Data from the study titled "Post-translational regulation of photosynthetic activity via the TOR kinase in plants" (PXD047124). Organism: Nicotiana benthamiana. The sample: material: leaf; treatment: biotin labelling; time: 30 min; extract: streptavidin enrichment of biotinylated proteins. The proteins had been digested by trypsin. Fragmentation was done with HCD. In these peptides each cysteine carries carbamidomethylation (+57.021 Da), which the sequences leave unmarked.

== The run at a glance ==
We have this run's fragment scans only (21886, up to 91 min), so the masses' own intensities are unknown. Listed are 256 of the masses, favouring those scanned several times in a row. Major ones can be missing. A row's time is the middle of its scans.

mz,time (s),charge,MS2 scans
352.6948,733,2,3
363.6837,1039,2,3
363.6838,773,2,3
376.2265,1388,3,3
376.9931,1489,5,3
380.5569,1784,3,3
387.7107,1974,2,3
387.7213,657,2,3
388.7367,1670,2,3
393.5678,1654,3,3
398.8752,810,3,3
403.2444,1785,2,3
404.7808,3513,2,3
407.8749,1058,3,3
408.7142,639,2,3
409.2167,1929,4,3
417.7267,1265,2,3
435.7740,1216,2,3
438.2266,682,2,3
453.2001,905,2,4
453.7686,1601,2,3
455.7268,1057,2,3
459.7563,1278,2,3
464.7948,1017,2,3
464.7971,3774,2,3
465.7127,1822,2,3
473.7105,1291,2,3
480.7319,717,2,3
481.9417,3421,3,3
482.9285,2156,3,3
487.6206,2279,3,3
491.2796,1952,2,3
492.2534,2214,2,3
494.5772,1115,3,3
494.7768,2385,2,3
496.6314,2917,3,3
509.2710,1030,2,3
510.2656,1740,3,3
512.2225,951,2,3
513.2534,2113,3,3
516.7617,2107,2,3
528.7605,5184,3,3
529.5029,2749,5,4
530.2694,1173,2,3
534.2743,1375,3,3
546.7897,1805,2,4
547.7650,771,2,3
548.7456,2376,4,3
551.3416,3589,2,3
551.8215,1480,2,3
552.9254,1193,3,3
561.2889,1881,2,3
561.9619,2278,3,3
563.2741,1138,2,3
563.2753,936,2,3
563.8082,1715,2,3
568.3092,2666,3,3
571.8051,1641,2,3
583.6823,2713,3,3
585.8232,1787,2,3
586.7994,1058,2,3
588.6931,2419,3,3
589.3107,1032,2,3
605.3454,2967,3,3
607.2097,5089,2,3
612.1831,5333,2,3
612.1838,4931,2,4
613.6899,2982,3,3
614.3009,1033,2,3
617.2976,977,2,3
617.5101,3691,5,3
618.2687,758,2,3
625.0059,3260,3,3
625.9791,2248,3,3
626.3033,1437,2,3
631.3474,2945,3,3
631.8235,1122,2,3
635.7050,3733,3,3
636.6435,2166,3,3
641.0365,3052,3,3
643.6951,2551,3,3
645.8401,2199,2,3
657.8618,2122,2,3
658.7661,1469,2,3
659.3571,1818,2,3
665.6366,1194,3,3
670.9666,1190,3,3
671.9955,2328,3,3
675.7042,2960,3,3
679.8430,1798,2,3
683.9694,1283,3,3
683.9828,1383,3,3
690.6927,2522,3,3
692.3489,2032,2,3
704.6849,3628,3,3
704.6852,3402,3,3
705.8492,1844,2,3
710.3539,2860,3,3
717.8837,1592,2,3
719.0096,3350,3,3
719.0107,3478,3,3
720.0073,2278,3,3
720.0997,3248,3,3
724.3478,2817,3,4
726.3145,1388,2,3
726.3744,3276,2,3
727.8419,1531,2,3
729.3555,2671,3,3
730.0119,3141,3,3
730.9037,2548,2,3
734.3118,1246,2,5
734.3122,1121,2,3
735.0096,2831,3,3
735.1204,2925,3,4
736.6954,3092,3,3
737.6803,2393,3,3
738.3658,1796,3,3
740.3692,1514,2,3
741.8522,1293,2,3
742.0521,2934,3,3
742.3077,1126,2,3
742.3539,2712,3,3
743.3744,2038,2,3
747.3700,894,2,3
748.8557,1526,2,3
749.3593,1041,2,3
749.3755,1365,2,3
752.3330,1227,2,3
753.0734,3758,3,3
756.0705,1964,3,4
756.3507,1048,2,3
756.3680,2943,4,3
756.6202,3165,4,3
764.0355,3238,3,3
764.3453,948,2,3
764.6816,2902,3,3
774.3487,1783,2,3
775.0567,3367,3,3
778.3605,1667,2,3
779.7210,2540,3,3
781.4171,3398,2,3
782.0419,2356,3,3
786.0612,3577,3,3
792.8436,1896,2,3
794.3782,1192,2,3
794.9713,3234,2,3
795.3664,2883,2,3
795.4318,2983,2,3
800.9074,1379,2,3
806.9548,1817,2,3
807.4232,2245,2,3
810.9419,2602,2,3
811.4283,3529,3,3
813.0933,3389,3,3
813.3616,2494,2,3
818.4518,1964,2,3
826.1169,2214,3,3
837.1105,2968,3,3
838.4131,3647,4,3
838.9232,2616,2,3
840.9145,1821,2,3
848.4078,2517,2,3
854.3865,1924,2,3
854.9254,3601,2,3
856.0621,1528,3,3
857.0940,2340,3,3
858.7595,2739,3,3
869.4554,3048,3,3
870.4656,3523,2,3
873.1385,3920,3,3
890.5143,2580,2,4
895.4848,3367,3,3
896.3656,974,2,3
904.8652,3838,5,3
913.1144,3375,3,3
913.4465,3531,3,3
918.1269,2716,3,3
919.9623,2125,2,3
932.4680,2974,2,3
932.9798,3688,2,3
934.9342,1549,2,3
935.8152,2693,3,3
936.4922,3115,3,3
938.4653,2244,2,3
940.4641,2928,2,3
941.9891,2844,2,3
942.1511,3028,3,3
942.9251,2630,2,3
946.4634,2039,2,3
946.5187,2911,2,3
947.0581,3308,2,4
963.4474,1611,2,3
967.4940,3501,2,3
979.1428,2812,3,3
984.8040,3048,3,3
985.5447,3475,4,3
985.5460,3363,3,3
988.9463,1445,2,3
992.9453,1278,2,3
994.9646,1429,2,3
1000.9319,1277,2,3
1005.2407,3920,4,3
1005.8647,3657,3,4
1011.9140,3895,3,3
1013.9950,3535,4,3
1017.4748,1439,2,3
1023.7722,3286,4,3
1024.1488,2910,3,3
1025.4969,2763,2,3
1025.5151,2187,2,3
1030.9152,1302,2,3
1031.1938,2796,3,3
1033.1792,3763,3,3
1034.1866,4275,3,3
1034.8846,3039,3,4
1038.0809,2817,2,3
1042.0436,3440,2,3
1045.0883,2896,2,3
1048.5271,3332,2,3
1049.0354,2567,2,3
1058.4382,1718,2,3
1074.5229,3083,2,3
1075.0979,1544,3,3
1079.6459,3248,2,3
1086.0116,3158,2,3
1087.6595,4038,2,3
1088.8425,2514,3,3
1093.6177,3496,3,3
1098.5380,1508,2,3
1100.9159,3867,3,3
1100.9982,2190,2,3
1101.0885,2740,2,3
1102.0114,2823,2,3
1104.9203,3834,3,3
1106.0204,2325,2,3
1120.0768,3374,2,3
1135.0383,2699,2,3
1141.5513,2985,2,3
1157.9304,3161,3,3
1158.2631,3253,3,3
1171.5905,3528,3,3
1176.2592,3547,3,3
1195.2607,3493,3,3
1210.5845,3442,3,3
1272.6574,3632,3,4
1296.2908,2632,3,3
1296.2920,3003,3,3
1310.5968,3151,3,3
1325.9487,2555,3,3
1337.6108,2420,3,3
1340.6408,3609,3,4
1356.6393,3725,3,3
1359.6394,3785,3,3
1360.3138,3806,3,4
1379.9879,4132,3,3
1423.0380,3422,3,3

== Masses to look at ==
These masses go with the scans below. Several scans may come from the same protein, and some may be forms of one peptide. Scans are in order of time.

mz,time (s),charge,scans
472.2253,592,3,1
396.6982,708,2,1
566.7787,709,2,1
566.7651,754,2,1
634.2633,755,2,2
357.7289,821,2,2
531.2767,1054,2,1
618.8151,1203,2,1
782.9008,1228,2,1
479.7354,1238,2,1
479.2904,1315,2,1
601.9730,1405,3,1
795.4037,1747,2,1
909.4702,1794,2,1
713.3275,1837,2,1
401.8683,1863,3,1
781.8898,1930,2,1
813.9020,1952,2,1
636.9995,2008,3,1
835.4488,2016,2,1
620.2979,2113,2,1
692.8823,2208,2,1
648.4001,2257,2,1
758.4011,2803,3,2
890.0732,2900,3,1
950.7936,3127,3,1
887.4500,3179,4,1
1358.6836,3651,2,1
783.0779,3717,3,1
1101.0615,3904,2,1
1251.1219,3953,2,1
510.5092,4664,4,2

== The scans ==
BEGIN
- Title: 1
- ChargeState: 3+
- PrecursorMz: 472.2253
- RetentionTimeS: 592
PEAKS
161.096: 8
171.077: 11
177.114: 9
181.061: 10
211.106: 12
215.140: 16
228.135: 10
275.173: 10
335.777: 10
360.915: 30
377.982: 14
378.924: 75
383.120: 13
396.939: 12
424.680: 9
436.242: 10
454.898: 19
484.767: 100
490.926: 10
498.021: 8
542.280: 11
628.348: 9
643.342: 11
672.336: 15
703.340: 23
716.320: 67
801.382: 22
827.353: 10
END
Call: ESDDPSRPQQQK
How sure: 0.90
From: Elongation factor Ts, mitochondrial (LOC104245598, A0A1U7Y8T5, Nicotiana sylvestris)
What each peak is: {"275.173": "y(2) +QK", "628.348": "y(5) +PQQ", "436.242": "y(7)++ +SR", "484.767": "y(8)++ +P", "542.280": "y(9)++ +D"}

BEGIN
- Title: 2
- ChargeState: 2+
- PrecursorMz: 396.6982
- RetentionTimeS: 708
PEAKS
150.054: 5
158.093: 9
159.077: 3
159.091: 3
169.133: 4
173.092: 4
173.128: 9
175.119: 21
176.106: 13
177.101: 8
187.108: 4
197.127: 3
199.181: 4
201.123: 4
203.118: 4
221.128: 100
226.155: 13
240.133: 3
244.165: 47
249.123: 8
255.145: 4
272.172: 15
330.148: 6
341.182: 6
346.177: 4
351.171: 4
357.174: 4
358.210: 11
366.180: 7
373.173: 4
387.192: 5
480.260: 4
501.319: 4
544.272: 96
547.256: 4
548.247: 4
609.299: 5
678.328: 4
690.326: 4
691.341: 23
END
Call: TFGENPK
How sure: 0.90
From: Aldehyde dehydrogenase family 3 member F1 isoform X1 (LOC107764230, A0AC58TET5, Nicotiana tabacum)
What each peak is: {"244.165": "y(2) +PK", "358.210": "y(3) +N", "544.272": "y(5) +GE", "691.341": "y(6) +F", "346.177": "y(6)++", "249.123": "b(2) +TF", "226.155": "y(2)-H2O", "341.182": "y(3)-NH3", "221.128": "a(2)"}

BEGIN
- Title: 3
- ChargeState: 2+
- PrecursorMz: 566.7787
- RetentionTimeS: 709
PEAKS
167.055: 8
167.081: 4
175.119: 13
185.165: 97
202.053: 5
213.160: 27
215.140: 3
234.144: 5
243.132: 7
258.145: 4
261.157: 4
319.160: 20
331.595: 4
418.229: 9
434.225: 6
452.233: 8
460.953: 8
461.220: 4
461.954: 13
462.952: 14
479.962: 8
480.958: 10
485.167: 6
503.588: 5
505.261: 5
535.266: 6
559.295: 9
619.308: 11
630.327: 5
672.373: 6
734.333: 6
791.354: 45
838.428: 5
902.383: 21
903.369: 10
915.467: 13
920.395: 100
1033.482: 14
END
Call: VIEGDNSVGDK
How sure: 0.99
From: Aldehyde dehydrogenase family 3 member F1 isoform X1 (LOC107764230, A0AC58TET5, Nicotiana tabacum)
What each peak is: {"319.160": "y(3) +GDK", "418.229": "y(4) +V", "505.261": "y(5) +S", "619.308": "y(6) +N", "734.333": "y(7) +D", "791.354": "y(8) +G", "920.395": "y(9) +E", "1033.482": "y(10) +I", "213.160": "b(2) +VI", "902.383": "y(9)-H2O", "903.369": "y(9)-NH3", "185.165": "a(2)", "215.140": "int IE-CO", "243.132": "int IE"}

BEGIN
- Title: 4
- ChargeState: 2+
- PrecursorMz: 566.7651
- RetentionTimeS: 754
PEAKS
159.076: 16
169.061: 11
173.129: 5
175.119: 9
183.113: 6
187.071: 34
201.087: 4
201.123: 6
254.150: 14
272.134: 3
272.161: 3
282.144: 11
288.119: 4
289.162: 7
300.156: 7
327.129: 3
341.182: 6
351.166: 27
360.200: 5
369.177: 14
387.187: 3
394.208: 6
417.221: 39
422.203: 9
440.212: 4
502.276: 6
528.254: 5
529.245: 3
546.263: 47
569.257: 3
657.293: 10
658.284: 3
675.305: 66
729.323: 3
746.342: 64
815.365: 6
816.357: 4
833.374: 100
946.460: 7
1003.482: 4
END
Call: not identified

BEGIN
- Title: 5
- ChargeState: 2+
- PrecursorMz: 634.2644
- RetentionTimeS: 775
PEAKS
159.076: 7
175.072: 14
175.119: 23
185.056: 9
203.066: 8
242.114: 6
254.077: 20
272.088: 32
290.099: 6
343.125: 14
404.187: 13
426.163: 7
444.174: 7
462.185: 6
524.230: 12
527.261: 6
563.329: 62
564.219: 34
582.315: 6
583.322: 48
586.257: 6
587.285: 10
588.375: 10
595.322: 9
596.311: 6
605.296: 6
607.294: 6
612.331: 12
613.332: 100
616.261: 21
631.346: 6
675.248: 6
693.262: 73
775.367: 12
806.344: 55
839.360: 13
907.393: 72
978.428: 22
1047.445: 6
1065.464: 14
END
Call: DSSATLECGGDR
How sure: 0.99
From: Aldehyde dehydrogenase family 2 member B4, mitochondrial isoform X1 (LOC107797234, A0A1S4AFY8, Nicotiana tabacum)
What each peak is: {"175.119": "y(1) +R", "404.187": "y(4) +GGD", "564.219": "y(5) +C", "693.262": "y(6) +E", "806.344": "y(7) +L", "907.393": "y(8) +T", "978.428": "y(9) +A", "1065.464": "y(10) +S", "203.066": "b(2) +DS", "290.099": "b(3) +S", "462.185": "b(5) +AT", "675.248": "y(6)-H2O", "1047.445": "y(10)-H2O", "524.230": "y(10)-H2O++", "185.056": "b(2)-H2O", "272.088": "b(3)-H2O", "343.125": "b(4)-H2O", "444.174": "b(5)-H2O", "175.072": "a(2)", "159.076": "int SA"}

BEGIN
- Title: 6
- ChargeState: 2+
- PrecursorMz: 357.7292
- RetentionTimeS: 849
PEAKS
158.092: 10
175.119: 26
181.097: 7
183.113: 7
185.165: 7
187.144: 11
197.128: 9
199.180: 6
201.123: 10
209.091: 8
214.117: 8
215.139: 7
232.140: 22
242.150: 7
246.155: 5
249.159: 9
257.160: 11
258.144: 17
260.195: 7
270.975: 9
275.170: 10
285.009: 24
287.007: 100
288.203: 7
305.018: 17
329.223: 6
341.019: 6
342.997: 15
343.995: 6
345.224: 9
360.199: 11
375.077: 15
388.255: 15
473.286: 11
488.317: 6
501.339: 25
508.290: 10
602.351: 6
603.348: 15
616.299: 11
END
Call: GGVLIQK
How sure: 0.90
From: Malate dehydrogenase [NADP], chloroplastic (LOC104222455, A0A1U7WCP6, Nicotiana sylvestris)
What each peak is: {"275.170": "y(2) +QK", "388.255": "y(3) +I", "501.339": "y(4) +L", "329.223": "y(6)++ +GV", "214.117": "b(3) +GGV", "257.160": "y(2)-H2O", "258.144": "y(2)-NH3"}

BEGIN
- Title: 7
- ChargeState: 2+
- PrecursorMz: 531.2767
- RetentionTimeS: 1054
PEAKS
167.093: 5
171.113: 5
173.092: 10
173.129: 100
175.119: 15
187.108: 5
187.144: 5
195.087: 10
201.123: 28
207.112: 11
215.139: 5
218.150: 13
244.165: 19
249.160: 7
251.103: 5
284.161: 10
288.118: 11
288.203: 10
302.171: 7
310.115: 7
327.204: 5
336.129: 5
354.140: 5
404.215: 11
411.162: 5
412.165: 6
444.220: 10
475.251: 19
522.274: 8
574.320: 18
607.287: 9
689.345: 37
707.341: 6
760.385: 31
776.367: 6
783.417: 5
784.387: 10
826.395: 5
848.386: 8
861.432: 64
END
Call: SLTADVAGEAK
How sure: 0.99
From: Glucose-1-phosphate adenylyltransferase (LOC104212497, A0A1U7UVM1, Nicotiana sylvestris)
What each peak is: {"218.150": "y(2) +AK", "404.215": "y(4) +GE", "475.251": "y(5) +A", "574.320": "y(6) +V", "689.345": "y(7) +D", "760.385": "y(8) +A", "861.432": "y(9) +T", "201.123": "b(2) +SL", "302.171": "b(3) +T", "284.161": "b(3)-H2O", "826.395": "b(9)-H2O", "173.129": "a(2)", "522.274": "precursor-H2O++", "171.113": "int VA", "173.092": "int TA", "187.144": "int LT-CO", "215.139": "int LT", "288.118": "int TAD"}

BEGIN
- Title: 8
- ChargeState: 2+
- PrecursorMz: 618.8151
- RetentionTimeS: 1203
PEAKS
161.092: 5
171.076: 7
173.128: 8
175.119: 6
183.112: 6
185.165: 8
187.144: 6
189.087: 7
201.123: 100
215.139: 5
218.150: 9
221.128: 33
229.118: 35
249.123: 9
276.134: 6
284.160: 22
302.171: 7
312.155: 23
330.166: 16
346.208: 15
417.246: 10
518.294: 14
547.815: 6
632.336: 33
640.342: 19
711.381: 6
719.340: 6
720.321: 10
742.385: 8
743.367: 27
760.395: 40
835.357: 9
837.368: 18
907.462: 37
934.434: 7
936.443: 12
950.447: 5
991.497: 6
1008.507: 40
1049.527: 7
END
Call: DITFQNTAGAAK
How sure: 0.99
From: Pectinesterase (LOC104214436, A0A1U7VKL8, Nicotiana sylvestris)
What each peak is: {"218.150": "y(2) +AK", "346.208": "y(4) +GA", "417.246": "y(5) +A", "518.294": "y(6) +T", "632.336": "y(7) +N", "760.395": "y(8) +Q", "907.462": "y(9) +F", "1008.507": "y(10) +T", "229.118": "b(2) +DI", "330.166": "b(3) +T", "719.340": "b(6) +FQN", "742.385": "y(8)-H2O", "743.367": "y(8)-NH3", "312.155": "b(3)-H2O", "201.123": "a(2)", "302.171": "a(3)", "187.144": "int IT-CO", "215.139": "int IT", "221.128": "int TF-CO", "249.123": "int TF", "276.134": "int FQ"}

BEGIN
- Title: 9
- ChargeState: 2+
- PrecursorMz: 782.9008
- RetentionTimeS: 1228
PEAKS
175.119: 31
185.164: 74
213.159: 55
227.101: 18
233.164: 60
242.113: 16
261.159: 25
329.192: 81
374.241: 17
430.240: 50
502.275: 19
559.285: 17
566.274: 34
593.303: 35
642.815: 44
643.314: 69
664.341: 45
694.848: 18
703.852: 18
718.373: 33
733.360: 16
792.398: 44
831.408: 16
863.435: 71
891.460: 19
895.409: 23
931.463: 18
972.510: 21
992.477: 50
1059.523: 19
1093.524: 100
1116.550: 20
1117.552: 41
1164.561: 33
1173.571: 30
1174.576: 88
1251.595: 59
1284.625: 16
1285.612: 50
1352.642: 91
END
Call: VITSATEAQAYTPGR
How sure: 0.99
From: Pectinesterase (LOC104214436, A0A1U7VKL8, Nicotiana sylvestris)
What each peak is: {"175.119": "y(1) +R", "329.192": "y(3) +PG", "430.240": "y(4) +T", "593.303": "y(5) +Y", "664.341": "y(6) +A", "792.398": "y(7) +Q", "863.435": "y(8) +A", "992.477": "y(9) +E", "1093.524": "y(10) +T", "1164.561": "y(11) +A", "1251.595": "y(12) +S", "1352.642": "y(13) +T", "733.360": "y(14)++ +I", "213.159": "b(2) +VI", "1117.552": "b(11)-H2O", "185.164": "a(2)"}

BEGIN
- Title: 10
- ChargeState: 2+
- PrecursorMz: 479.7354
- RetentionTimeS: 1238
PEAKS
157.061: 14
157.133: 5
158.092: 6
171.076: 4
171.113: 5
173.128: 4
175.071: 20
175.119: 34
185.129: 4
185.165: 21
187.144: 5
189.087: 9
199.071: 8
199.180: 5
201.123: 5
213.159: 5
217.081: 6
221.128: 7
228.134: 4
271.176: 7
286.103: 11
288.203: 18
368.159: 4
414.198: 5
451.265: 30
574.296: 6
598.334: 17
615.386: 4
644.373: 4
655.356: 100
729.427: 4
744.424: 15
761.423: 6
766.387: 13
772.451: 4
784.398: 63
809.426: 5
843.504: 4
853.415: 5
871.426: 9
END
Call: SSEGFYIR
How sure: 0.99
From: Glucose-1-phosphate adenylyltransferase (LOC104212497, A0A1U7UVM1, Nicotiana sylvestris)
What each peak is: {"175.119": "y(1) +R", "288.203": "y(2) +I", "451.265": "y(3) +Y", "598.334": "y(4) +F", "655.356": "y(5) +G", "784.398": "y(6) +E", "871.426": "y(7) +S", "175.071": "b(2) +SS", "158.092": "y(1)-NH3", "271.176": "y(2)-NH3", "766.387": "y(6)-H2O", "853.415": "y(7)-H2O", "157.061": "b(2)-H2O", "286.103": "b(3)-H2O", "189.087": "int SE-CO", "199.071": "int SE-H2O", "217.081": "int SE", "368.159": "int GFY"}

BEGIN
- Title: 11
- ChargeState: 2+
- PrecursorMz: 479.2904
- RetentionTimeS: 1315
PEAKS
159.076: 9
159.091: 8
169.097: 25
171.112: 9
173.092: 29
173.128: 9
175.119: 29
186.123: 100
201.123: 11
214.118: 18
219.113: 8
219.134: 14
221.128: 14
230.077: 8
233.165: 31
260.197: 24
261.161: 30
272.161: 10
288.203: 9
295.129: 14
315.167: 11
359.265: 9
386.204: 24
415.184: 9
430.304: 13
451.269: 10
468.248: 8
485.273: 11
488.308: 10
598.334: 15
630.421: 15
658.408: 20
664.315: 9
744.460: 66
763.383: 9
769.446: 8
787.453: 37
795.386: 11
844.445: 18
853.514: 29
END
Call: NVNSLAVLK
How sure: 0.99
From: 66 kDa stress protein-like (LOC104210682, A0A1U7UYW7, Nicotiana sylvestris)
What each peak is: {"260.197": "y(2) +LK", "359.265": "y(3) +V", "430.304": "y(4) +A", "630.421": "y(6) +SL", "744.460": "y(7) +N", "214.118": "b(2) +NV", "186.123": "a(2)", "272.161": "int SLA", "315.167": "int NSL", "386.204": "int NSLA"}

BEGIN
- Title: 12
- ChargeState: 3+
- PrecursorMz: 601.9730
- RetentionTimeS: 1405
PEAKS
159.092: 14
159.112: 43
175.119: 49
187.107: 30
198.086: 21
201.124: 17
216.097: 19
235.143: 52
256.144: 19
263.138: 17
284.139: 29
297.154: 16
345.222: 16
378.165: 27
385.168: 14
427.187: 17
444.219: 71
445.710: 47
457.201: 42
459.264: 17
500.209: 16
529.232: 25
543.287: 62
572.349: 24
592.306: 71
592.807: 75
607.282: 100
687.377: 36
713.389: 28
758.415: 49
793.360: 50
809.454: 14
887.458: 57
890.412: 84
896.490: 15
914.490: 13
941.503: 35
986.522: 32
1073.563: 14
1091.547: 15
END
Call: TVGKPVASSSPWYGPDR
How sure: 0.40
What each peak is: {"175.119": "y(1) +R", "444.219": "y(4) +GPD", "607.282": "y(5) +Y", "793.360": "y(6) +W", "890.412": "y(7) +P", "445.710": "y(7)++", "201.124": "b(2) +TV", "914.490": "b(10)", "809.454": "b(9)-H2O", "896.490": "b(10)-H2O", "159.092": "imm. W"}

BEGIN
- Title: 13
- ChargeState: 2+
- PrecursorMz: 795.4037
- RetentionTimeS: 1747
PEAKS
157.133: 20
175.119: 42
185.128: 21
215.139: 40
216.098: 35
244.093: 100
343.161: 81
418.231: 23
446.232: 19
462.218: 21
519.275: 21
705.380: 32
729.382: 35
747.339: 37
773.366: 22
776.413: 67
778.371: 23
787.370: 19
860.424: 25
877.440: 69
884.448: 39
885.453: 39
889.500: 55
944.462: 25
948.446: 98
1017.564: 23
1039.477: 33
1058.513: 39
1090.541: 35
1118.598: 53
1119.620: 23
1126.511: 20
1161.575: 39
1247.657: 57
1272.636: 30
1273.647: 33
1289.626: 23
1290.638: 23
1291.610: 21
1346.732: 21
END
Call: NEVETQIASVTEAAK
How sure: 0.99
From: Elongation factor Ts, mitochondrial (LOC104245598, A0A1U7Y8T5, Nicotiana sylvestris)
What each peak is: {"418.231": "y(4)", "519.275": "y(5) +T", "705.380": "y(7) +SV", "776.413": "y(8) +A", "889.500": "y(9) +I", "1017.564": "y(10) +Q", "1118.598": "y(11) +T", "1247.657": "y(12) +E", "1346.732": "y(13) +V", "244.093": "b(2) +NE", "343.161": "b(3) +V", "729.382": "y(14)-H2O++", "216.098": "a(2)", "157.133": "int IA-CO", "185.128": "int IA"}

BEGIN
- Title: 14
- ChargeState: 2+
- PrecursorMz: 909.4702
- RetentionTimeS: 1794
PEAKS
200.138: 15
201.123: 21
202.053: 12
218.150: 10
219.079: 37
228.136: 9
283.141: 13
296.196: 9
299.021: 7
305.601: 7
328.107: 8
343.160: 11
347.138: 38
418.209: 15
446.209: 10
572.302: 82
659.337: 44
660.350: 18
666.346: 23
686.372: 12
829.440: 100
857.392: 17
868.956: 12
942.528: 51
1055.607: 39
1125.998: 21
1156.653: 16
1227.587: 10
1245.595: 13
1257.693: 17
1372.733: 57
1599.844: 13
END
Call: AM(ox)QVDTTLIGLSPQEAK
How sure: 0.99
From: Glucose-1-phosphate adenylyltransferase (LOC104215019, A0A1U7VDM6, Nicotiana sylvestris)
What each peak is: {"218.150": "y(2) +AK", "572.302": "y(5) +PQE", "659.337": "y(6) +S", "829.440": "y(8) +GL", "942.528": "y(9) +I", "1055.607": "y(10) +L", "1156.653": "y(11) +T", "1257.693": "y(12) +T", "1372.733": "y(13) +D", "1599.844": "y(15) +QV", "219.079": "b(2) +AM(ox)", "347.138": "b(3) +Q", "446.209": "b(4) +V", "200.138": "y(2)-H2O", "201.123": "y(2)-NH3", "283.141": "b(3)-CH4SO", "418.209": "a(4)", "343.160": "int QVD"}

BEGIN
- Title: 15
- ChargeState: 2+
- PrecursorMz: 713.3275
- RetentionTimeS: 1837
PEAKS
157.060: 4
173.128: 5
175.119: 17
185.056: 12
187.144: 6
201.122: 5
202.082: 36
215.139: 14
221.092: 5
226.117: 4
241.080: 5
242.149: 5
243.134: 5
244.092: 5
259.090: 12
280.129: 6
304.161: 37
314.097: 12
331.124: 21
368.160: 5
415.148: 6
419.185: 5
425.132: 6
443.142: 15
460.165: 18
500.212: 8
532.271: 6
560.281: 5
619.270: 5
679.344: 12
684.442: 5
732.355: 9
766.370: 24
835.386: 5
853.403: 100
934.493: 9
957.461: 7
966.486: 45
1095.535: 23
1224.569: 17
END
Call: SNEEISSFLDER
How sure: 0.99
From: Elongation factor Ts, mitochondrial (LOC104245598, A0A1U7Y8T5, Nicotiana sylvestris)
What each peak is: {"175.119": "y(1) +R", "304.161": "y(2) +E", "419.185": "y(3) +D", "532.271": "y(4) +L", "679.344": "y(5) +F", "766.370": "y(6) +S", "853.403": "y(7) +S", "966.486": "y(8) +I", "1095.535": "y(9) +E", "1224.569": "y(10) +E", "202.082": "b(2) +SN", "331.124": "b(3) +E", "460.165": "b(4) +E", "835.386": "y(7)-H2O", "185.056": "b(2)-NH3", "314.097": "b(3)-NH3", "443.142": "b(4)-NH3", "173.128": "int IS-CO", "201.122": "int IS", "215.139": "int EI-CO", "241.080": "int EE-H2O", "243.134": "int EI", "244.092": "int NE", "259.090": "int EE"}

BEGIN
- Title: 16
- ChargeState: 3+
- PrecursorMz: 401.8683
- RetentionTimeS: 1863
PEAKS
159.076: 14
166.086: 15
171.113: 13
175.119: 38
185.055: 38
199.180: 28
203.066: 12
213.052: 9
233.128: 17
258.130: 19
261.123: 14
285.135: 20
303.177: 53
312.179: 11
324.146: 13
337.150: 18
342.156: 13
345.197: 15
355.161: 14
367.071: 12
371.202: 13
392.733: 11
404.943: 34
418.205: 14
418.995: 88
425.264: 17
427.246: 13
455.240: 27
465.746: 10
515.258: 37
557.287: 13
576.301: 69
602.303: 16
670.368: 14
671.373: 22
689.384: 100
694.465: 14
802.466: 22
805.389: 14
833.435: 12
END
Call: HFGLFSPDQR
How sure: 0.99
From: Glucan endo-1,3-beta-glucosidase, acidic isoform GI9-like (LOC104229886, A0A1U7WQQ4, Nicotiana sylvestris) (or a close relative)
What each peak is: {"175.119": "y(1) +R", "303.177": "y(2) +Q", "418.205": "y(3) +D", "515.258": "y(4) +P", "258.130": "y(4)++", "285.135": "b(2) +HF", "342.156": "b(3) +G", "455.240": "b(4) +L", "602.303": "b(5) +F", "324.146": "b(3)-H2O", "427.246": "a(4)"}

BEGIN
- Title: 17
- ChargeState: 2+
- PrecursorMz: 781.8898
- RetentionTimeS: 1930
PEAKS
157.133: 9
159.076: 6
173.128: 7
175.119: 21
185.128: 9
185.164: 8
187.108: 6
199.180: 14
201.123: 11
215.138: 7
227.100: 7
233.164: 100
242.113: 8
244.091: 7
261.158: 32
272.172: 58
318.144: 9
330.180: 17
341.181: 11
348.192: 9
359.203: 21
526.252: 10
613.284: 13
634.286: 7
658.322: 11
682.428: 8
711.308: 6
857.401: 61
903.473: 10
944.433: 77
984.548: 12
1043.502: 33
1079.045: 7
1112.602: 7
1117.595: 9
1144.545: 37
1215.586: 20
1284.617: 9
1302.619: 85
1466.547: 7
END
Call: FISATVSPFSSYEK
How sure: 0.99
From: Aminopeptidase (LOC104247919, A0A1U7YUA0, Nicotiana sylvestris)
What each peak is: {"526.252": "y(4)", "613.284": "y(5) +S", "857.401": "y(7) +PF", "944.433": "y(8) +S", "1043.502": "y(9) +V", "1144.545": "y(10) +T", "1215.586": "y(11) +A", "1302.619": "y(12) +S", "261.158": "b(2) +FI", "348.192": "b(3) +S", "1284.617": "y(12)-H2O", "330.180": "b(3)-H2O", "233.164": "a(2)", "159.076": "int SA", "173.128": "int IS-CO", "187.108": "int VS", "201.123": "int IS"}

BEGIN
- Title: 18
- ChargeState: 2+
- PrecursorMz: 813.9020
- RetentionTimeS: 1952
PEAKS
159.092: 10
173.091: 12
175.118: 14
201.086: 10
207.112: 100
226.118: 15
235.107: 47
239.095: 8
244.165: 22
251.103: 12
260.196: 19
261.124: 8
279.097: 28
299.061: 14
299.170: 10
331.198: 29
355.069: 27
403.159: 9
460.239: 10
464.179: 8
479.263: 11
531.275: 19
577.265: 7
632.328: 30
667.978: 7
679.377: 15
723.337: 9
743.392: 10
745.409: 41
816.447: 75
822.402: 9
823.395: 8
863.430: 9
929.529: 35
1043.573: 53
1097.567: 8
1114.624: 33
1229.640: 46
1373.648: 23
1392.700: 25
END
Call: SFYDANLALTAESPK
How sure: 0.99
From: Glucose-1-phosphate adenylyltransferase (LOC104215019, A0A1U7VDM6, Nicotiana sylvestris)
What each peak is: {"244.165": "y(2) +PK", "331.198": "y(3) +S", "460.239": "y(4) +E", "531.275": "y(5) +A", "632.328": "y(6) +T", "745.409": "y(7) +L", "816.447": "y(8) +A", "929.529": "y(9) +L", "1043.573": "y(10) +N", "1229.640": "y(12) +DA", "1392.700": "y(13) +Y", "235.107": "b(2) +SF", "207.112": "a(2)", "173.091": "int TA", "201.086": "int AE", "251.103": "int YD-CO", "279.097": "int YD", "299.170": "int ANL", "464.179": "int YDAN"}

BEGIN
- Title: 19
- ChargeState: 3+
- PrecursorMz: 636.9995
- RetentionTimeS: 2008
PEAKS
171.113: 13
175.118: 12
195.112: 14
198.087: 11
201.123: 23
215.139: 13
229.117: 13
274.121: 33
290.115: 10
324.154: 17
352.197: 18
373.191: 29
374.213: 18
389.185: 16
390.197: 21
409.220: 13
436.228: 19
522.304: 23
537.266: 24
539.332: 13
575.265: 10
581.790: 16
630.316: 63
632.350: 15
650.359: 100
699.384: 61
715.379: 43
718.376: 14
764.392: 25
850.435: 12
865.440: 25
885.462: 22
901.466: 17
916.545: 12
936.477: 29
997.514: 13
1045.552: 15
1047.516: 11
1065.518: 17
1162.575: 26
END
Call: TLHGLQPPEATNLFNEK
How sure: 0.99
From: Plasma membrane ATPase (LOC104244523, A0A1U7YHG3, Nicotiana sylvestris)
What each peak is: {"390.197": "y(3) +NEK", "537.266": "y(4) +F", "764.392": "y(6) +NL", "865.440": "y(7) +T", "936.477": "y(8) +A", "1065.518": "y(9) +E", "1162.575": "y(10) +P", "581.790": "y(10)++", "215.139": "b(2) +TL", "352.197": "b(3) +H", "409.220": "b(4) +G", "522.304": "b(5) +L", "650.359": "b(6) +Q", "374.213": "b(7)++ +P", "630.316": "b(12)++", "1047.516": "y(9)-H2O", "632.350": "b(6)-H2O", "171.113": "int GL", "195.112": "int PP", "324.154": "int PPE", "436.228": "int HGLQ"}

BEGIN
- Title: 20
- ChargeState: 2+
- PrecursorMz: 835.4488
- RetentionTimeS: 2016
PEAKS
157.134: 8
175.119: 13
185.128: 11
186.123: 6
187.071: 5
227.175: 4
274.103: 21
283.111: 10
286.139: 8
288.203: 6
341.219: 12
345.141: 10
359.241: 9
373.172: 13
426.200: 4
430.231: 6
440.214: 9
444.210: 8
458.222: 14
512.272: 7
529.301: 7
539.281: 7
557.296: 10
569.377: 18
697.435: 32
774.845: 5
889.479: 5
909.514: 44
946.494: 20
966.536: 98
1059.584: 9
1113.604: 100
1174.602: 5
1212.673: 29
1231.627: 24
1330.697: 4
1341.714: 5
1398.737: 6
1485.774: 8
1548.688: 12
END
Call: LASGEVFGPDQPIALR
How sure: 0.99
From: Malate dehydrogenase [NADP], chloroplastic (LOC104222455, A0A1U7WCP6, Nicotiana sylvestris)
What each peak is: {"175.119": "y(1) +R", "288.203": "y(2) +L", "359.241": "y(3) +A", "569.377": "y(5) +PI", "697.435": "y(6) +Q", "909.514": "y(8) +PD", "966.536": "y(9) +G", "1113.604": "y(10) +F", "1212.673": "y(11) +V", "1341.714": "y(12) +E", "1398.737": "y(13) +G", "1485.774": "y(14) +S", "185.128": "b(2) +LA", "458.222": "b(5) +SGE", "557.296": "b(6) +V", "440.214": "b(5)-H2O", "539.281": "b(6)-H2O", "157.134": "a(2)", "430.231": "a(5)", "529.301": "a(6)", "187.071": "int GE", "274.103": "int SGE", "286.139": "int GEV", "345.141": "int ASGE", "373.172": "int SGEV"}

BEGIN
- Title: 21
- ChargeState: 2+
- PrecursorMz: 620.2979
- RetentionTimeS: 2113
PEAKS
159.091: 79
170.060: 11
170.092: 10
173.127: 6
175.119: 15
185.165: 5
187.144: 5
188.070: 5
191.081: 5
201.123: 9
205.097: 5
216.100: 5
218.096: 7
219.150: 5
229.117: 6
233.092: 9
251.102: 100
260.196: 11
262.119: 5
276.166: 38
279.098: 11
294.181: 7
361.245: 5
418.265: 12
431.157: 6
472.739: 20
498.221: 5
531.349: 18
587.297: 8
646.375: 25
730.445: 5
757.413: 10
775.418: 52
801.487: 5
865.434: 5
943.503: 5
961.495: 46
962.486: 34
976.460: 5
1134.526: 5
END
Call: DYWEDIGTIK
How sure: 0.99
From: Glucose-1-phosphate adenylyltransferase (LOC104215019, A0A1U7VDM6, Nicotiana sylvestris)
What each peak is: {"260.196": "y(2) +IK", "361.245": "y(3) +T", "418.265": "y(4) +G", "531.349": "y(5) +I", "646.375": "y(6) +D", "775.418": "y(7) +E", "961.495": "y(8) +W", "279.098": "b(2) +DY", "757.413": "y(7)-H2O", "472.739": "y(8)-NH3++", "251.102": "a(2)", "201.123": "int DI-CO", "229.117": "int DI", "431.157": "int WED", "159.091": "imm. W"}

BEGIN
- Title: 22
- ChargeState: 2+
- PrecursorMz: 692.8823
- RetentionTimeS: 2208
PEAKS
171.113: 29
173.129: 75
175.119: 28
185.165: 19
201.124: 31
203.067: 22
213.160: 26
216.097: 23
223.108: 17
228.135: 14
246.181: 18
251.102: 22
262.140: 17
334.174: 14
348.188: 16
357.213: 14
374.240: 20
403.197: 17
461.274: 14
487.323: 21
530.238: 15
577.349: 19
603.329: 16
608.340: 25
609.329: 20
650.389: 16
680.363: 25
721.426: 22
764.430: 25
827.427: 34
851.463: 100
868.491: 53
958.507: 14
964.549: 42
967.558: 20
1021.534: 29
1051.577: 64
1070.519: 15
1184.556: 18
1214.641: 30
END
Call: GIYSLSNYLQVK
How sure: 0.90
From: Aldehyde dehydrogenase family 2 member B4, mitochondrial isoform X1 (LOC107797234, A0A1S4AFY8, Nicotiana tabacum)
What each peak is: {"246.181": "y(2) +VK", "374.240": "y(3) +Q", "487.323": "y(4) +L", "650.389": "y(5) +Y", "764.430": "y(6) +N", "851.463": "y(7) +S", "964.549": "y(8) +L", "1051.577": "y(9) +S", "1214.641": "y(10) +Y", "171.113": "b(2) +GI", "334.174": "b(3) +Y", "357.213": "y(3)-NH3", "403.197": "b(4)-H2O"}
Likely interfering peptide: SDSQVFLFLNSK, charge 2, m/z 692.86; its peaks: b(2) 203.067, y(3) 348.188, y(4) 461.274, y(5) 608.340, y(6) 721.426, y(7) 868.491, y(8) 967.558

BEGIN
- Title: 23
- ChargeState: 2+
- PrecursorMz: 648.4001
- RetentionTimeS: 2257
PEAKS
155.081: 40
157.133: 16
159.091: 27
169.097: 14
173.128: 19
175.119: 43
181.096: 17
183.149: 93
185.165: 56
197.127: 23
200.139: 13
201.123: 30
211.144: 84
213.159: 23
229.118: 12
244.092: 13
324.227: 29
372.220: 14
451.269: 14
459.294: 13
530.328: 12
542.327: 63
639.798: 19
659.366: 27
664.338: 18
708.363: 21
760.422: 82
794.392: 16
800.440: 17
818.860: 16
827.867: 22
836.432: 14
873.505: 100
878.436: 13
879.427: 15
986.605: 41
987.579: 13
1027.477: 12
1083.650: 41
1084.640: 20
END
Call: LVPLLTEAGALAK
How sure: 0.99
From: Glutaredoxin (LOC104219253, A0A1U7W0N8, Nicotiana sylvestris)
What each peak is: {"459.294": "y(5)", "530.328": "y(6) +A", "659.366": "y(7) +E", "760.422": "y(8) +T", "873.505": "y(9) +L", "986.605": "y(10) +L", "1083.650": "y(11) +P", "542.327": "y(11)++", "213.159": "b(2) +LV", "200.139": "y(2)-H2O", "201.123": "y(2)-NH3", "185.165": "a(2)", "183.149": "int PL-CO", "197.127": "int VP", "211.144": "int PL", "324.227": "int PLL"}

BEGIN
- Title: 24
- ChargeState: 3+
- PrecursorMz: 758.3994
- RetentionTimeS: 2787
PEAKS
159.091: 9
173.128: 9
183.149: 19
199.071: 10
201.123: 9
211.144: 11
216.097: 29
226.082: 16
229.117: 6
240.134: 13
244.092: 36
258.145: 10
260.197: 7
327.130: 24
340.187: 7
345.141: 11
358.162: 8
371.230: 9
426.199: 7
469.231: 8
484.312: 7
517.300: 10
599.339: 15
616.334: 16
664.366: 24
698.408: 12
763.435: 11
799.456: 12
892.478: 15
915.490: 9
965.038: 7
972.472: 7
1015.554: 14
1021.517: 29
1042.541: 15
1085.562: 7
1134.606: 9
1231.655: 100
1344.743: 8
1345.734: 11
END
Call: NETVDLEKIPIEEVFEQLK
How sure: 0.99
From: Plasma membrane ATPase (LOC104244523, A0A1U7YHG3, Nicotiana sylvestris)
What each peak is: {"260.197": "y(2) +LK", "517.300": "y(4) +EQ", "664.366": "y(5) +F", "763.435": "y(6) +V", "892.478": "y(7) +E", "1021.517": "y(8) +E", "1134.606": "y(9) +I", "1231.655": "y(10) +P", "616.334": "y(10)++", "1344.743": "y(11) +I", "915.490": "y(15)++", "965.038": "y(16)++ +V", "1015.554": "y(17)++ +T", "244.092": "b(2) +NE", "345.141": "b(3) +T", "1042.541": "b(9)", "371.230": "y(3)-NH3", "226.082": "b(2)-H2O", "327.130": "b(3)-H2O", "426.199": "b(4)-H2O", "216.097": "a(2)", "173.128": "int TV-CO", "183.149": "int IP-CO", "201.123": "int TV", "211.144": "int IP", "229.117": "int DL", "240.134": "int EK-H2O", "258.145": "int EK", "340.187": "int PIE", "358.162": "int DLE", "469.231": "int PIEE", "484.312": "int LEKI"}

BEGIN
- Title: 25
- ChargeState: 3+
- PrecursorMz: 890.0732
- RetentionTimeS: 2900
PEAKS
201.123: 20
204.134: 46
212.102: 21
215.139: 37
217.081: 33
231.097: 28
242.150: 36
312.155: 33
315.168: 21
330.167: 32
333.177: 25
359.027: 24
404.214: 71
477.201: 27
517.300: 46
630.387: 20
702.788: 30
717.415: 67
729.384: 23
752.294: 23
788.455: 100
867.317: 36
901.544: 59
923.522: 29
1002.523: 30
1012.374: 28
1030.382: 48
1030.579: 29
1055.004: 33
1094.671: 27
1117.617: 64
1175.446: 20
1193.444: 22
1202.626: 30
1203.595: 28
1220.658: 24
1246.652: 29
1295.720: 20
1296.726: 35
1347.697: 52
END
Call: DTLM(ox)M(ox)GADYYQTESEIASLLAEGK
How sure: 0.99
From: Glucose-1-phosphate adenylyltransferase (LOC104215019, A0A1U7VDM6, Nicotiana sylvestris)
What each peak is: {"204.134": "y(2) +GK", "333.177": "y(3) +E", "404.214": "y(4) +A", "517.300": "y(5) +L", "630.387": "y(6) +L", "717.415": "y(7) +S", "788.455": "y(8) +A", "901.544": "y(9) +I", "1030.579": "y(10) +E", "1117.617": "y(11) +S", "1246.652": "y(12) +E", "1347.697": "y(13) +T", "217.081": "b(2) +DT", "330.167": "b(3) +L", "477.201": "b(4) +M(ox)", "752.294": "b(7) +M(ox)GA", "867.317": "b(8) +D", "1030.382": "b(9) +Y", "1193.444": "b(10) +Y", "315.168": "y(3)-H2O", "729.384": "y(14)-H2O++", "312.155": "b(3)-H2O", "1012.374": "b(9)-H2O", "1175.446": "b(10)-H2O", "201.123": "int SL", "215.139": "int TL", "231.097": "int TE"}

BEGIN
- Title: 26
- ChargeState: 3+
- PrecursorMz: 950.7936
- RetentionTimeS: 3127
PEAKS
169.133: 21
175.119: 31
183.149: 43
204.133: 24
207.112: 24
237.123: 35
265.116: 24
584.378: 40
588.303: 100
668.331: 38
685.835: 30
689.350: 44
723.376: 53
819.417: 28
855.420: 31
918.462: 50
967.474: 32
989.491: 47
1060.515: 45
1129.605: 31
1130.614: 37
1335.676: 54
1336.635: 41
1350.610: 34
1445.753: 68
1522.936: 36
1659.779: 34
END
Call: TYFGNGVSFGDGFVEVLAATQTPGETGK isolated at M+1
How sure: 0.85
Other candidates: TYFGN(deam)GVSFGDGFVEVLAATQTPGETGK (0.05)
From: Glucose-1-phosphate adenylyltransferase (LOC104215019, A0A1U7VDM6, Nicotiana sylvestris)
What each peak is for the leading candidate: {"204.133": "y(2) +GK", "588.303": "y(6)", "689.350": "y(7) +T", "918.462": "y(9) +TQ", "989.491": "y(10) +A", "1060.515": "y(11) +A", "265.116": "b(2) +TY", "237.123": "a(2)"}

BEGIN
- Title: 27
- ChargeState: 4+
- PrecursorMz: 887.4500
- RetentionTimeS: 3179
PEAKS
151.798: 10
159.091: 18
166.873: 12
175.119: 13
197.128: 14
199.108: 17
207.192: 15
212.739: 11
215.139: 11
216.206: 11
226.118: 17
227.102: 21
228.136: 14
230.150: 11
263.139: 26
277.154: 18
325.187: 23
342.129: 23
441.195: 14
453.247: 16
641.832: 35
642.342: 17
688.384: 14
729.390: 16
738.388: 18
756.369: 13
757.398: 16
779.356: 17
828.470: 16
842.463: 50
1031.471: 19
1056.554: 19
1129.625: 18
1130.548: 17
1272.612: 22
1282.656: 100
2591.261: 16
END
Call: ELVDDLAM(ox)QVAAYPQVQYLVPEDVPEEIINK isolated at M+2
How sure: 0.55
From: Elongation factor Ts, mitochondrial (LOC104245598, A0A1U7Y8T5, Nicotiana sylvestris), if the peptide is right
What each peak is: {"842.463": "y(7)", "1056.554": "y(9) +DV", "1282.656": "y(11) +PE", "641.832": "y(11)++", "756.369": "b(7)", "1031.471": "b(9) +M(ox)Q", "1130.548": "b(10) +V", "1272.612": "b(12) +AA", "215.139": "a(2)", "325.187": "int PQV", "342.129": "int PED", "441.195": "int VPED", "453.247": "int PQVQ", "729.390": "int PQVQYL"}

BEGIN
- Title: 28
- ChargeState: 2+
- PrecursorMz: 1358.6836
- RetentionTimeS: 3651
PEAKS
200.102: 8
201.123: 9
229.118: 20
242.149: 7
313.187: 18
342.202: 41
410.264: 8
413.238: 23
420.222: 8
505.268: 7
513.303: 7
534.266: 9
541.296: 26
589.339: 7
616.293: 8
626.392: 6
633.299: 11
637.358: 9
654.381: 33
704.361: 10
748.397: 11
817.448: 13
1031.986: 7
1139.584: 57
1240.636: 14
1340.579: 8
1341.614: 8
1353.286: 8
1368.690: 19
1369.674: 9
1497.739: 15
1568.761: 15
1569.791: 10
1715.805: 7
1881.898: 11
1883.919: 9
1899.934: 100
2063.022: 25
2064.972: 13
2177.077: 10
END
Call: DLLAQLYPSFAEGATPFFTLNWSK
How sure: 0.99
From: Photosystem I P700 chlorophyll a apoprotein A1 (psaA, Q3C1H8, Nicotiana sylvestris)
What each peak is: {"420.222": "y(3) +WSK", "534.266": "y(4) +N", "748.397": "y(6) +TL", "1139.584": "y(9) +PFF", "1240.636": "y(10) +T", "1368.690": "y(12) +GA", "1497.739": "y(13) +E", "1568.761": "y(14) +A", "1899.934": "y(17) +PSF", "1031.986": "y(18)++ +Y", "229.118": "b(2) +DL", "342.202": "b(3) +L", "413.238": "b(4) +A", "541.296": "b(5) +Q", "654.381": "b(6) +L", "817.448": "b(7) +Y", "1881.898": "y(17)-H2O", "637.358": "b(6)-NH3", "201.123": "a(2)", "513.303": "a(5)", "200.102": "int AQ", "242.149": "int QL", "313.187": "int LAQ"}

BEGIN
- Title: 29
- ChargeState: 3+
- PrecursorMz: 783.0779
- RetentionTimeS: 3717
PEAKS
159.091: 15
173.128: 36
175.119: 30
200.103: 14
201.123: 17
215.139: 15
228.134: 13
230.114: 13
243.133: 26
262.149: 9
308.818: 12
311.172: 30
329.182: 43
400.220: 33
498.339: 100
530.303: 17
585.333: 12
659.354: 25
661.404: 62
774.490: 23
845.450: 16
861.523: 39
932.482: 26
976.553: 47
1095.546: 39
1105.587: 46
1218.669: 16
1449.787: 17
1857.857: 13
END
Call: SIQALEGVAMELEDSLYPLLR
How sure: 0.99
From: Malate dehydrogenase [NADP], chloroplastic (LOC104222455, A0A1U7WCP6, Nicotiana sylvestris)
What each peak is: {"175.119": "y(1) +R", "498.339": "y(4) +PLL", "661.404": "y(5) +Y", "774.490": "y(6) +L", "861.523": "y(7) +S", "976.553": "y(8) +D", "1105.587": "y(9) +E", "1218.669": "y(10) +L", "201.123": "b(2) +SI", "329.182": "b(3) +Q", "400.220": "b(4) +A", "311.172": "b(3)-H2O", "173.128": "a(2)", "200.103": "int QA", "215.139": "int LE-CO", "228.134": "int GVA", "243.133": "int LE"}

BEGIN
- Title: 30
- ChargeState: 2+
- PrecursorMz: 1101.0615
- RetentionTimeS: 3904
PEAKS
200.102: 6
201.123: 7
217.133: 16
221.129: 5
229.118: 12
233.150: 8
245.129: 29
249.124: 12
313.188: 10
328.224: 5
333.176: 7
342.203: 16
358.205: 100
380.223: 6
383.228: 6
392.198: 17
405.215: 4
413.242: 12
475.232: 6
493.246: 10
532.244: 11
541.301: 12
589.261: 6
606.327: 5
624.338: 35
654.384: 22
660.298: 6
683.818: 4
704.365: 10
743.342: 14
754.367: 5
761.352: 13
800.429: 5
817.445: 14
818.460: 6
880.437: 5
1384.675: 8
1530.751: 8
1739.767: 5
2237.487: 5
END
Compared with scan 28, this peptide measures about 515.24 Da lighter. Recurring here: that scan's b(2), b(3), b(4), b(5), b(6) and b(7). Shifted by that mass: scan 28's y(6) to 233.150 (y(2) here), y(9) to 624.338 (y(5) here), y(17) to 1384.675 (y(13) here).
Call: DLLAQLYPSFAEGATPFFTL
How sure: 0.90
From: Photosystem I P700 chlorophyll a apoprotein A1 (psaA, Q3C1H8, Nicotiana sylvestris)
What each peak is: {"233.150": "y(2) +TL", "380.223": "y(3) +F", "624.338": "y(5) +PF", "1384.675": "y(13)", "229.118": "b(2) +DL", "342.203": "b(3) +L", "413.242": "b(4) +A", "541.301": "b(5) +Q", "654.384": "b(6) +L", "817.445": "b(7) +Y", "606.327": "y(5)-H2O", "800.429": "b(7)-NH3", "201.123": "a(2)", "313.188": "int LAQ", "392.198": "int PFF", "405.215": "int QLY", "493.246": "int TPFF", "532.244": "int PSFAE", "589.261": "int PSFAEG"}

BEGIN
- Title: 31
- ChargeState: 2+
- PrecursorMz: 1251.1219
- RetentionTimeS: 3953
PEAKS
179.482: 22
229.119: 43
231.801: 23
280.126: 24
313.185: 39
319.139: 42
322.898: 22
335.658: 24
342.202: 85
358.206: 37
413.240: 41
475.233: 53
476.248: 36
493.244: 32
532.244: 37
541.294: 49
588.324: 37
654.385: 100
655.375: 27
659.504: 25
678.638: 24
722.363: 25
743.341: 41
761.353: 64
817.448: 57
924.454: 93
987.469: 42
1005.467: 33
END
Compared with scan 28, this peptide measures about 215.12 Da lighter. The peaks in common include scan 28's b(2), b(3), b(4), b(5), b(6) and b(7). Shifted by that mass: scan 28's y(4) to 319.139 (y(2) here), y(9) to 924.454 (y(7) here).
Call: DLLAQLYPSFAEGATPFFTLNW
How sure: 0.90
From: Photosystem I P700 chlorophyll a apoprotein A1 (psaA, Q3C1H8, Nicotiana sylvestris)
What each peak is: {"319.139": "y(2) +NW", "924.454": "y(7)", "229.119": "b(2) +DL", "342.202": "b(3) +L", "413.240": "b(4) +A", "541.294": "b(5) +Q", "654.385": "b(6) +L", "817.448": "b(7) +Y", "313.185": "int LAQ", "476.248": "int AQLY", "493.244": "int TPFF", "532.244": "int PSFAE"}

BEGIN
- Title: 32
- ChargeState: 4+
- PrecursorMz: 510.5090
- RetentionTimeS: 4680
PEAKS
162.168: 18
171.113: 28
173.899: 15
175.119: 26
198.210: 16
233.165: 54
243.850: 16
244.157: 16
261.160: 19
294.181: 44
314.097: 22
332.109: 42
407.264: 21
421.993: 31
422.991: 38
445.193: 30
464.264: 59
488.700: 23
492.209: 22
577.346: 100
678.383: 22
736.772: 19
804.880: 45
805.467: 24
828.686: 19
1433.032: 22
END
Call: not identified

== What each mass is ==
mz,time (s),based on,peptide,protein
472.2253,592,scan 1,ESDDPSRPQQQK,"Elongation factor Ts, mitochondrial (A0A1U7Y8T5)"
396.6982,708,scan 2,TFGENPK,Aldehyde dehydrogenase family 3 member F1 isoform X1 (A0AC58TET5)
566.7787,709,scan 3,VIEGDNSVGDK,Aldehyde dehydrogenase family 3 member F1 isoform X1 (A0AC58TET5)
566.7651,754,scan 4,unknown,-
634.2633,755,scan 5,DSSATLECGGDR,"Aldehyde dehydrogenase family 2 member B4, mitochondrial isoform X1 (A0A1S4AFY8)"
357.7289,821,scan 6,GGVLIQK,"Malate dehydrogenase [NADP], chloroplastic (A0A1U7WCP6)"
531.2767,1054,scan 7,SLTADVAGEAK,Glucose-1-phosphate adenylyltransferase (A0A1U7UVM1)
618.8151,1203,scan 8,DITFQNTAGAAK,Pectinesterase (A0A1U7VKL8)
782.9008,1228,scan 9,VITSATEAQAYTPGR,Pectinesterase (A0A1U7VKL8)
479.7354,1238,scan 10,SSEGFYIR,Glucose-1-phosphate adenylyltransferase (A0A1U7UVM1)
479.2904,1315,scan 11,NVNSLAVLK,66 kDa stress protein-like (A0A1U7UYW7)
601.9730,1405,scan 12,TVGKPVASSSPWYGPDR (only a guess),-
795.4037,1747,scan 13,NEVETQIASVTEAAK,"Elongation factor Ts, mitochondrial (A0A1U7Y8T5)"
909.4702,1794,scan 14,AM(ox)QVDTTLIGLSPQEAK,Glucose-1-phosphate adenylyltransferase (A0A1U7VDM6)
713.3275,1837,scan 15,SNEEISSFLDER,"Elongation factor Ts, mitochondrial (A0A1U7Y8T5)"
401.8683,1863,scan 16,HFGLFSPDQR,"Glucan endo-1,3-beta-glucosidase, acidic isoform GI9-like (A0A1U7WQQ4) (or a close relative)"
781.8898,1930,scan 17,FISATVSPFSSYEK,Aminopeptidase (A0A1U7YUA0)
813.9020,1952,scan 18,SFYDANLALTAESPK,Glucose-1-phosphate adenylyltransferase (A0A1U7VDM6)
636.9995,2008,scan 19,TLHGLQPPEATNLFNEK,Plasma membrane ATPase (A0A1U7YHG3)
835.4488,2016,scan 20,LASGEVFGPDQPIALR,"Malate dehydrogenase [NADP], chloroplastic (A0A1U7WCP6)"
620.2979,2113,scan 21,DYWEDIGTIK,Glucose-1-phosphate adenylyltransferase (A0A1U7VDM6)
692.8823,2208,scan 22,GIYSLSNYLQVK,"Aldehyde dehydrogenase family 2 member B4, mitochondrial isoform X1 (A0A1S4AFY8)"
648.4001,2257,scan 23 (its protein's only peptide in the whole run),LVPLLTEAGALAK,Glutaredoxin (A0A1U7W0N8) (rests on one peptide)
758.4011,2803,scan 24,NETVDLEKIPIEEVFEQLK,Plasma membrane ATPase (A0A1U7YHG3)
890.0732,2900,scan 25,DTLM(ox)M(ox)GADYYQTESEIASLLAEGK,Glucose-1-phosphate adenylyltransferase (A0A1U7VDM6)
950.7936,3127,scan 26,TYFGNGVSFGDGFVEVLAATQTPGETGK isolated at M+1,Glucose-1-phosphate adenylyltransferase (A0A1U7VDM6)
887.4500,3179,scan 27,ELVDDLAM(ox)QVAAYPQVQYLVPEDVPEEIINK isolated at M+2 (uncertain),"Elongation factor Ts, mitochondrial (A0A1U7Y8T5), if the peptide is right"
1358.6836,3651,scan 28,DLLAQLYPSFAEGATPFFTLNWSK,psaA
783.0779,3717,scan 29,SIQALEGVAMELEDSLYPLLR,"Malate dehydrogenase [NADP], chloroplastic (A0A1U7WCP6)"
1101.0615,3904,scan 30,DLLAQLYPSFAEGATPFFTL,psaA
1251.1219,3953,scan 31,DLLAQLYPSFAEGATPFFTLNW,psaA
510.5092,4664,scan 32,unknown,-

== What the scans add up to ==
- Scans 1, 13 and 15: 3 peptides of Elongation factor Ts, mitochondrial (LOC104245598, A0A1U7Y8T5, Nicotiana sylvestris). These scans cover residues 212-223, 357-368 and 485-499 of its 1040 residues. Scan 27 may belong here too.
- Scans 2 and 3: 2 peptides of Aldehyde dehydrogenase family 3 member F1 isoform X1 (LOC107764230, A0AC58TET5, Nicotiana tabacum). These scans cover residues 169-179 and 279-285 of its 485 residues.
- Scans 5 and 22: 2 peptides of Aldehyde dehydrogenase family 2 member B4, mitochondrial isoform X1 (LOC107797234, A0A1S4AFY8, Nicotiana tabacum). These scans cover residues 397-408 and 513-524 of its 536 residues.
- Scans 6, 20 and 29: 3 peptides of Malate dehydrogenase [NADP], chloroplastic (LOC104222455, A0A1U7WCP6, Nicotiana sylvestris). These scans cover residues 117-132, 139-159 and 320-326 of its 440 residues.
- Scans 7 and 10: 2 peptides of Glucose-1-phosphate adenylyltransferase (LOC104212497, A0A1U7UVM1, Nicotiana sylvestris). These scans cover residues 63-73 and 495-502 of its 520 residues.
- Scans 8 and 9: 2 peptides of Pectinesterase (LOC104214436, A0A1U7VKL8, Nicotiana sylvestris). These scans cover residues 370-381 and 556-570 of its 589 residues.
- Scans 14, 18, 21, 25 and 26: 5 peptides of Glucose-1-phosphate adenylyltransferase (LOC104215019, A0A1U7VDM6, Nicotiana sylvestris). These scans cover residues 163-190, 285-301, 354-378 and 440-463 of its 528 residues.
- Scans 19 and 24: 2 peptides of Plasma membrane ATPase (LOC104244523, A0A1U7YHG3, Nicotiana sylvestris). These scans cover residues 12-30 and 884-900 of its 952 residues.
- Scans 28, 30 and 31: 3 peptides of Photosystem I P700 chlorophyll a apoprotein A1 (psaA, Q3C1H8, Nicotiana sylvestris). These scans cover residues 245-268 of its 750 residues.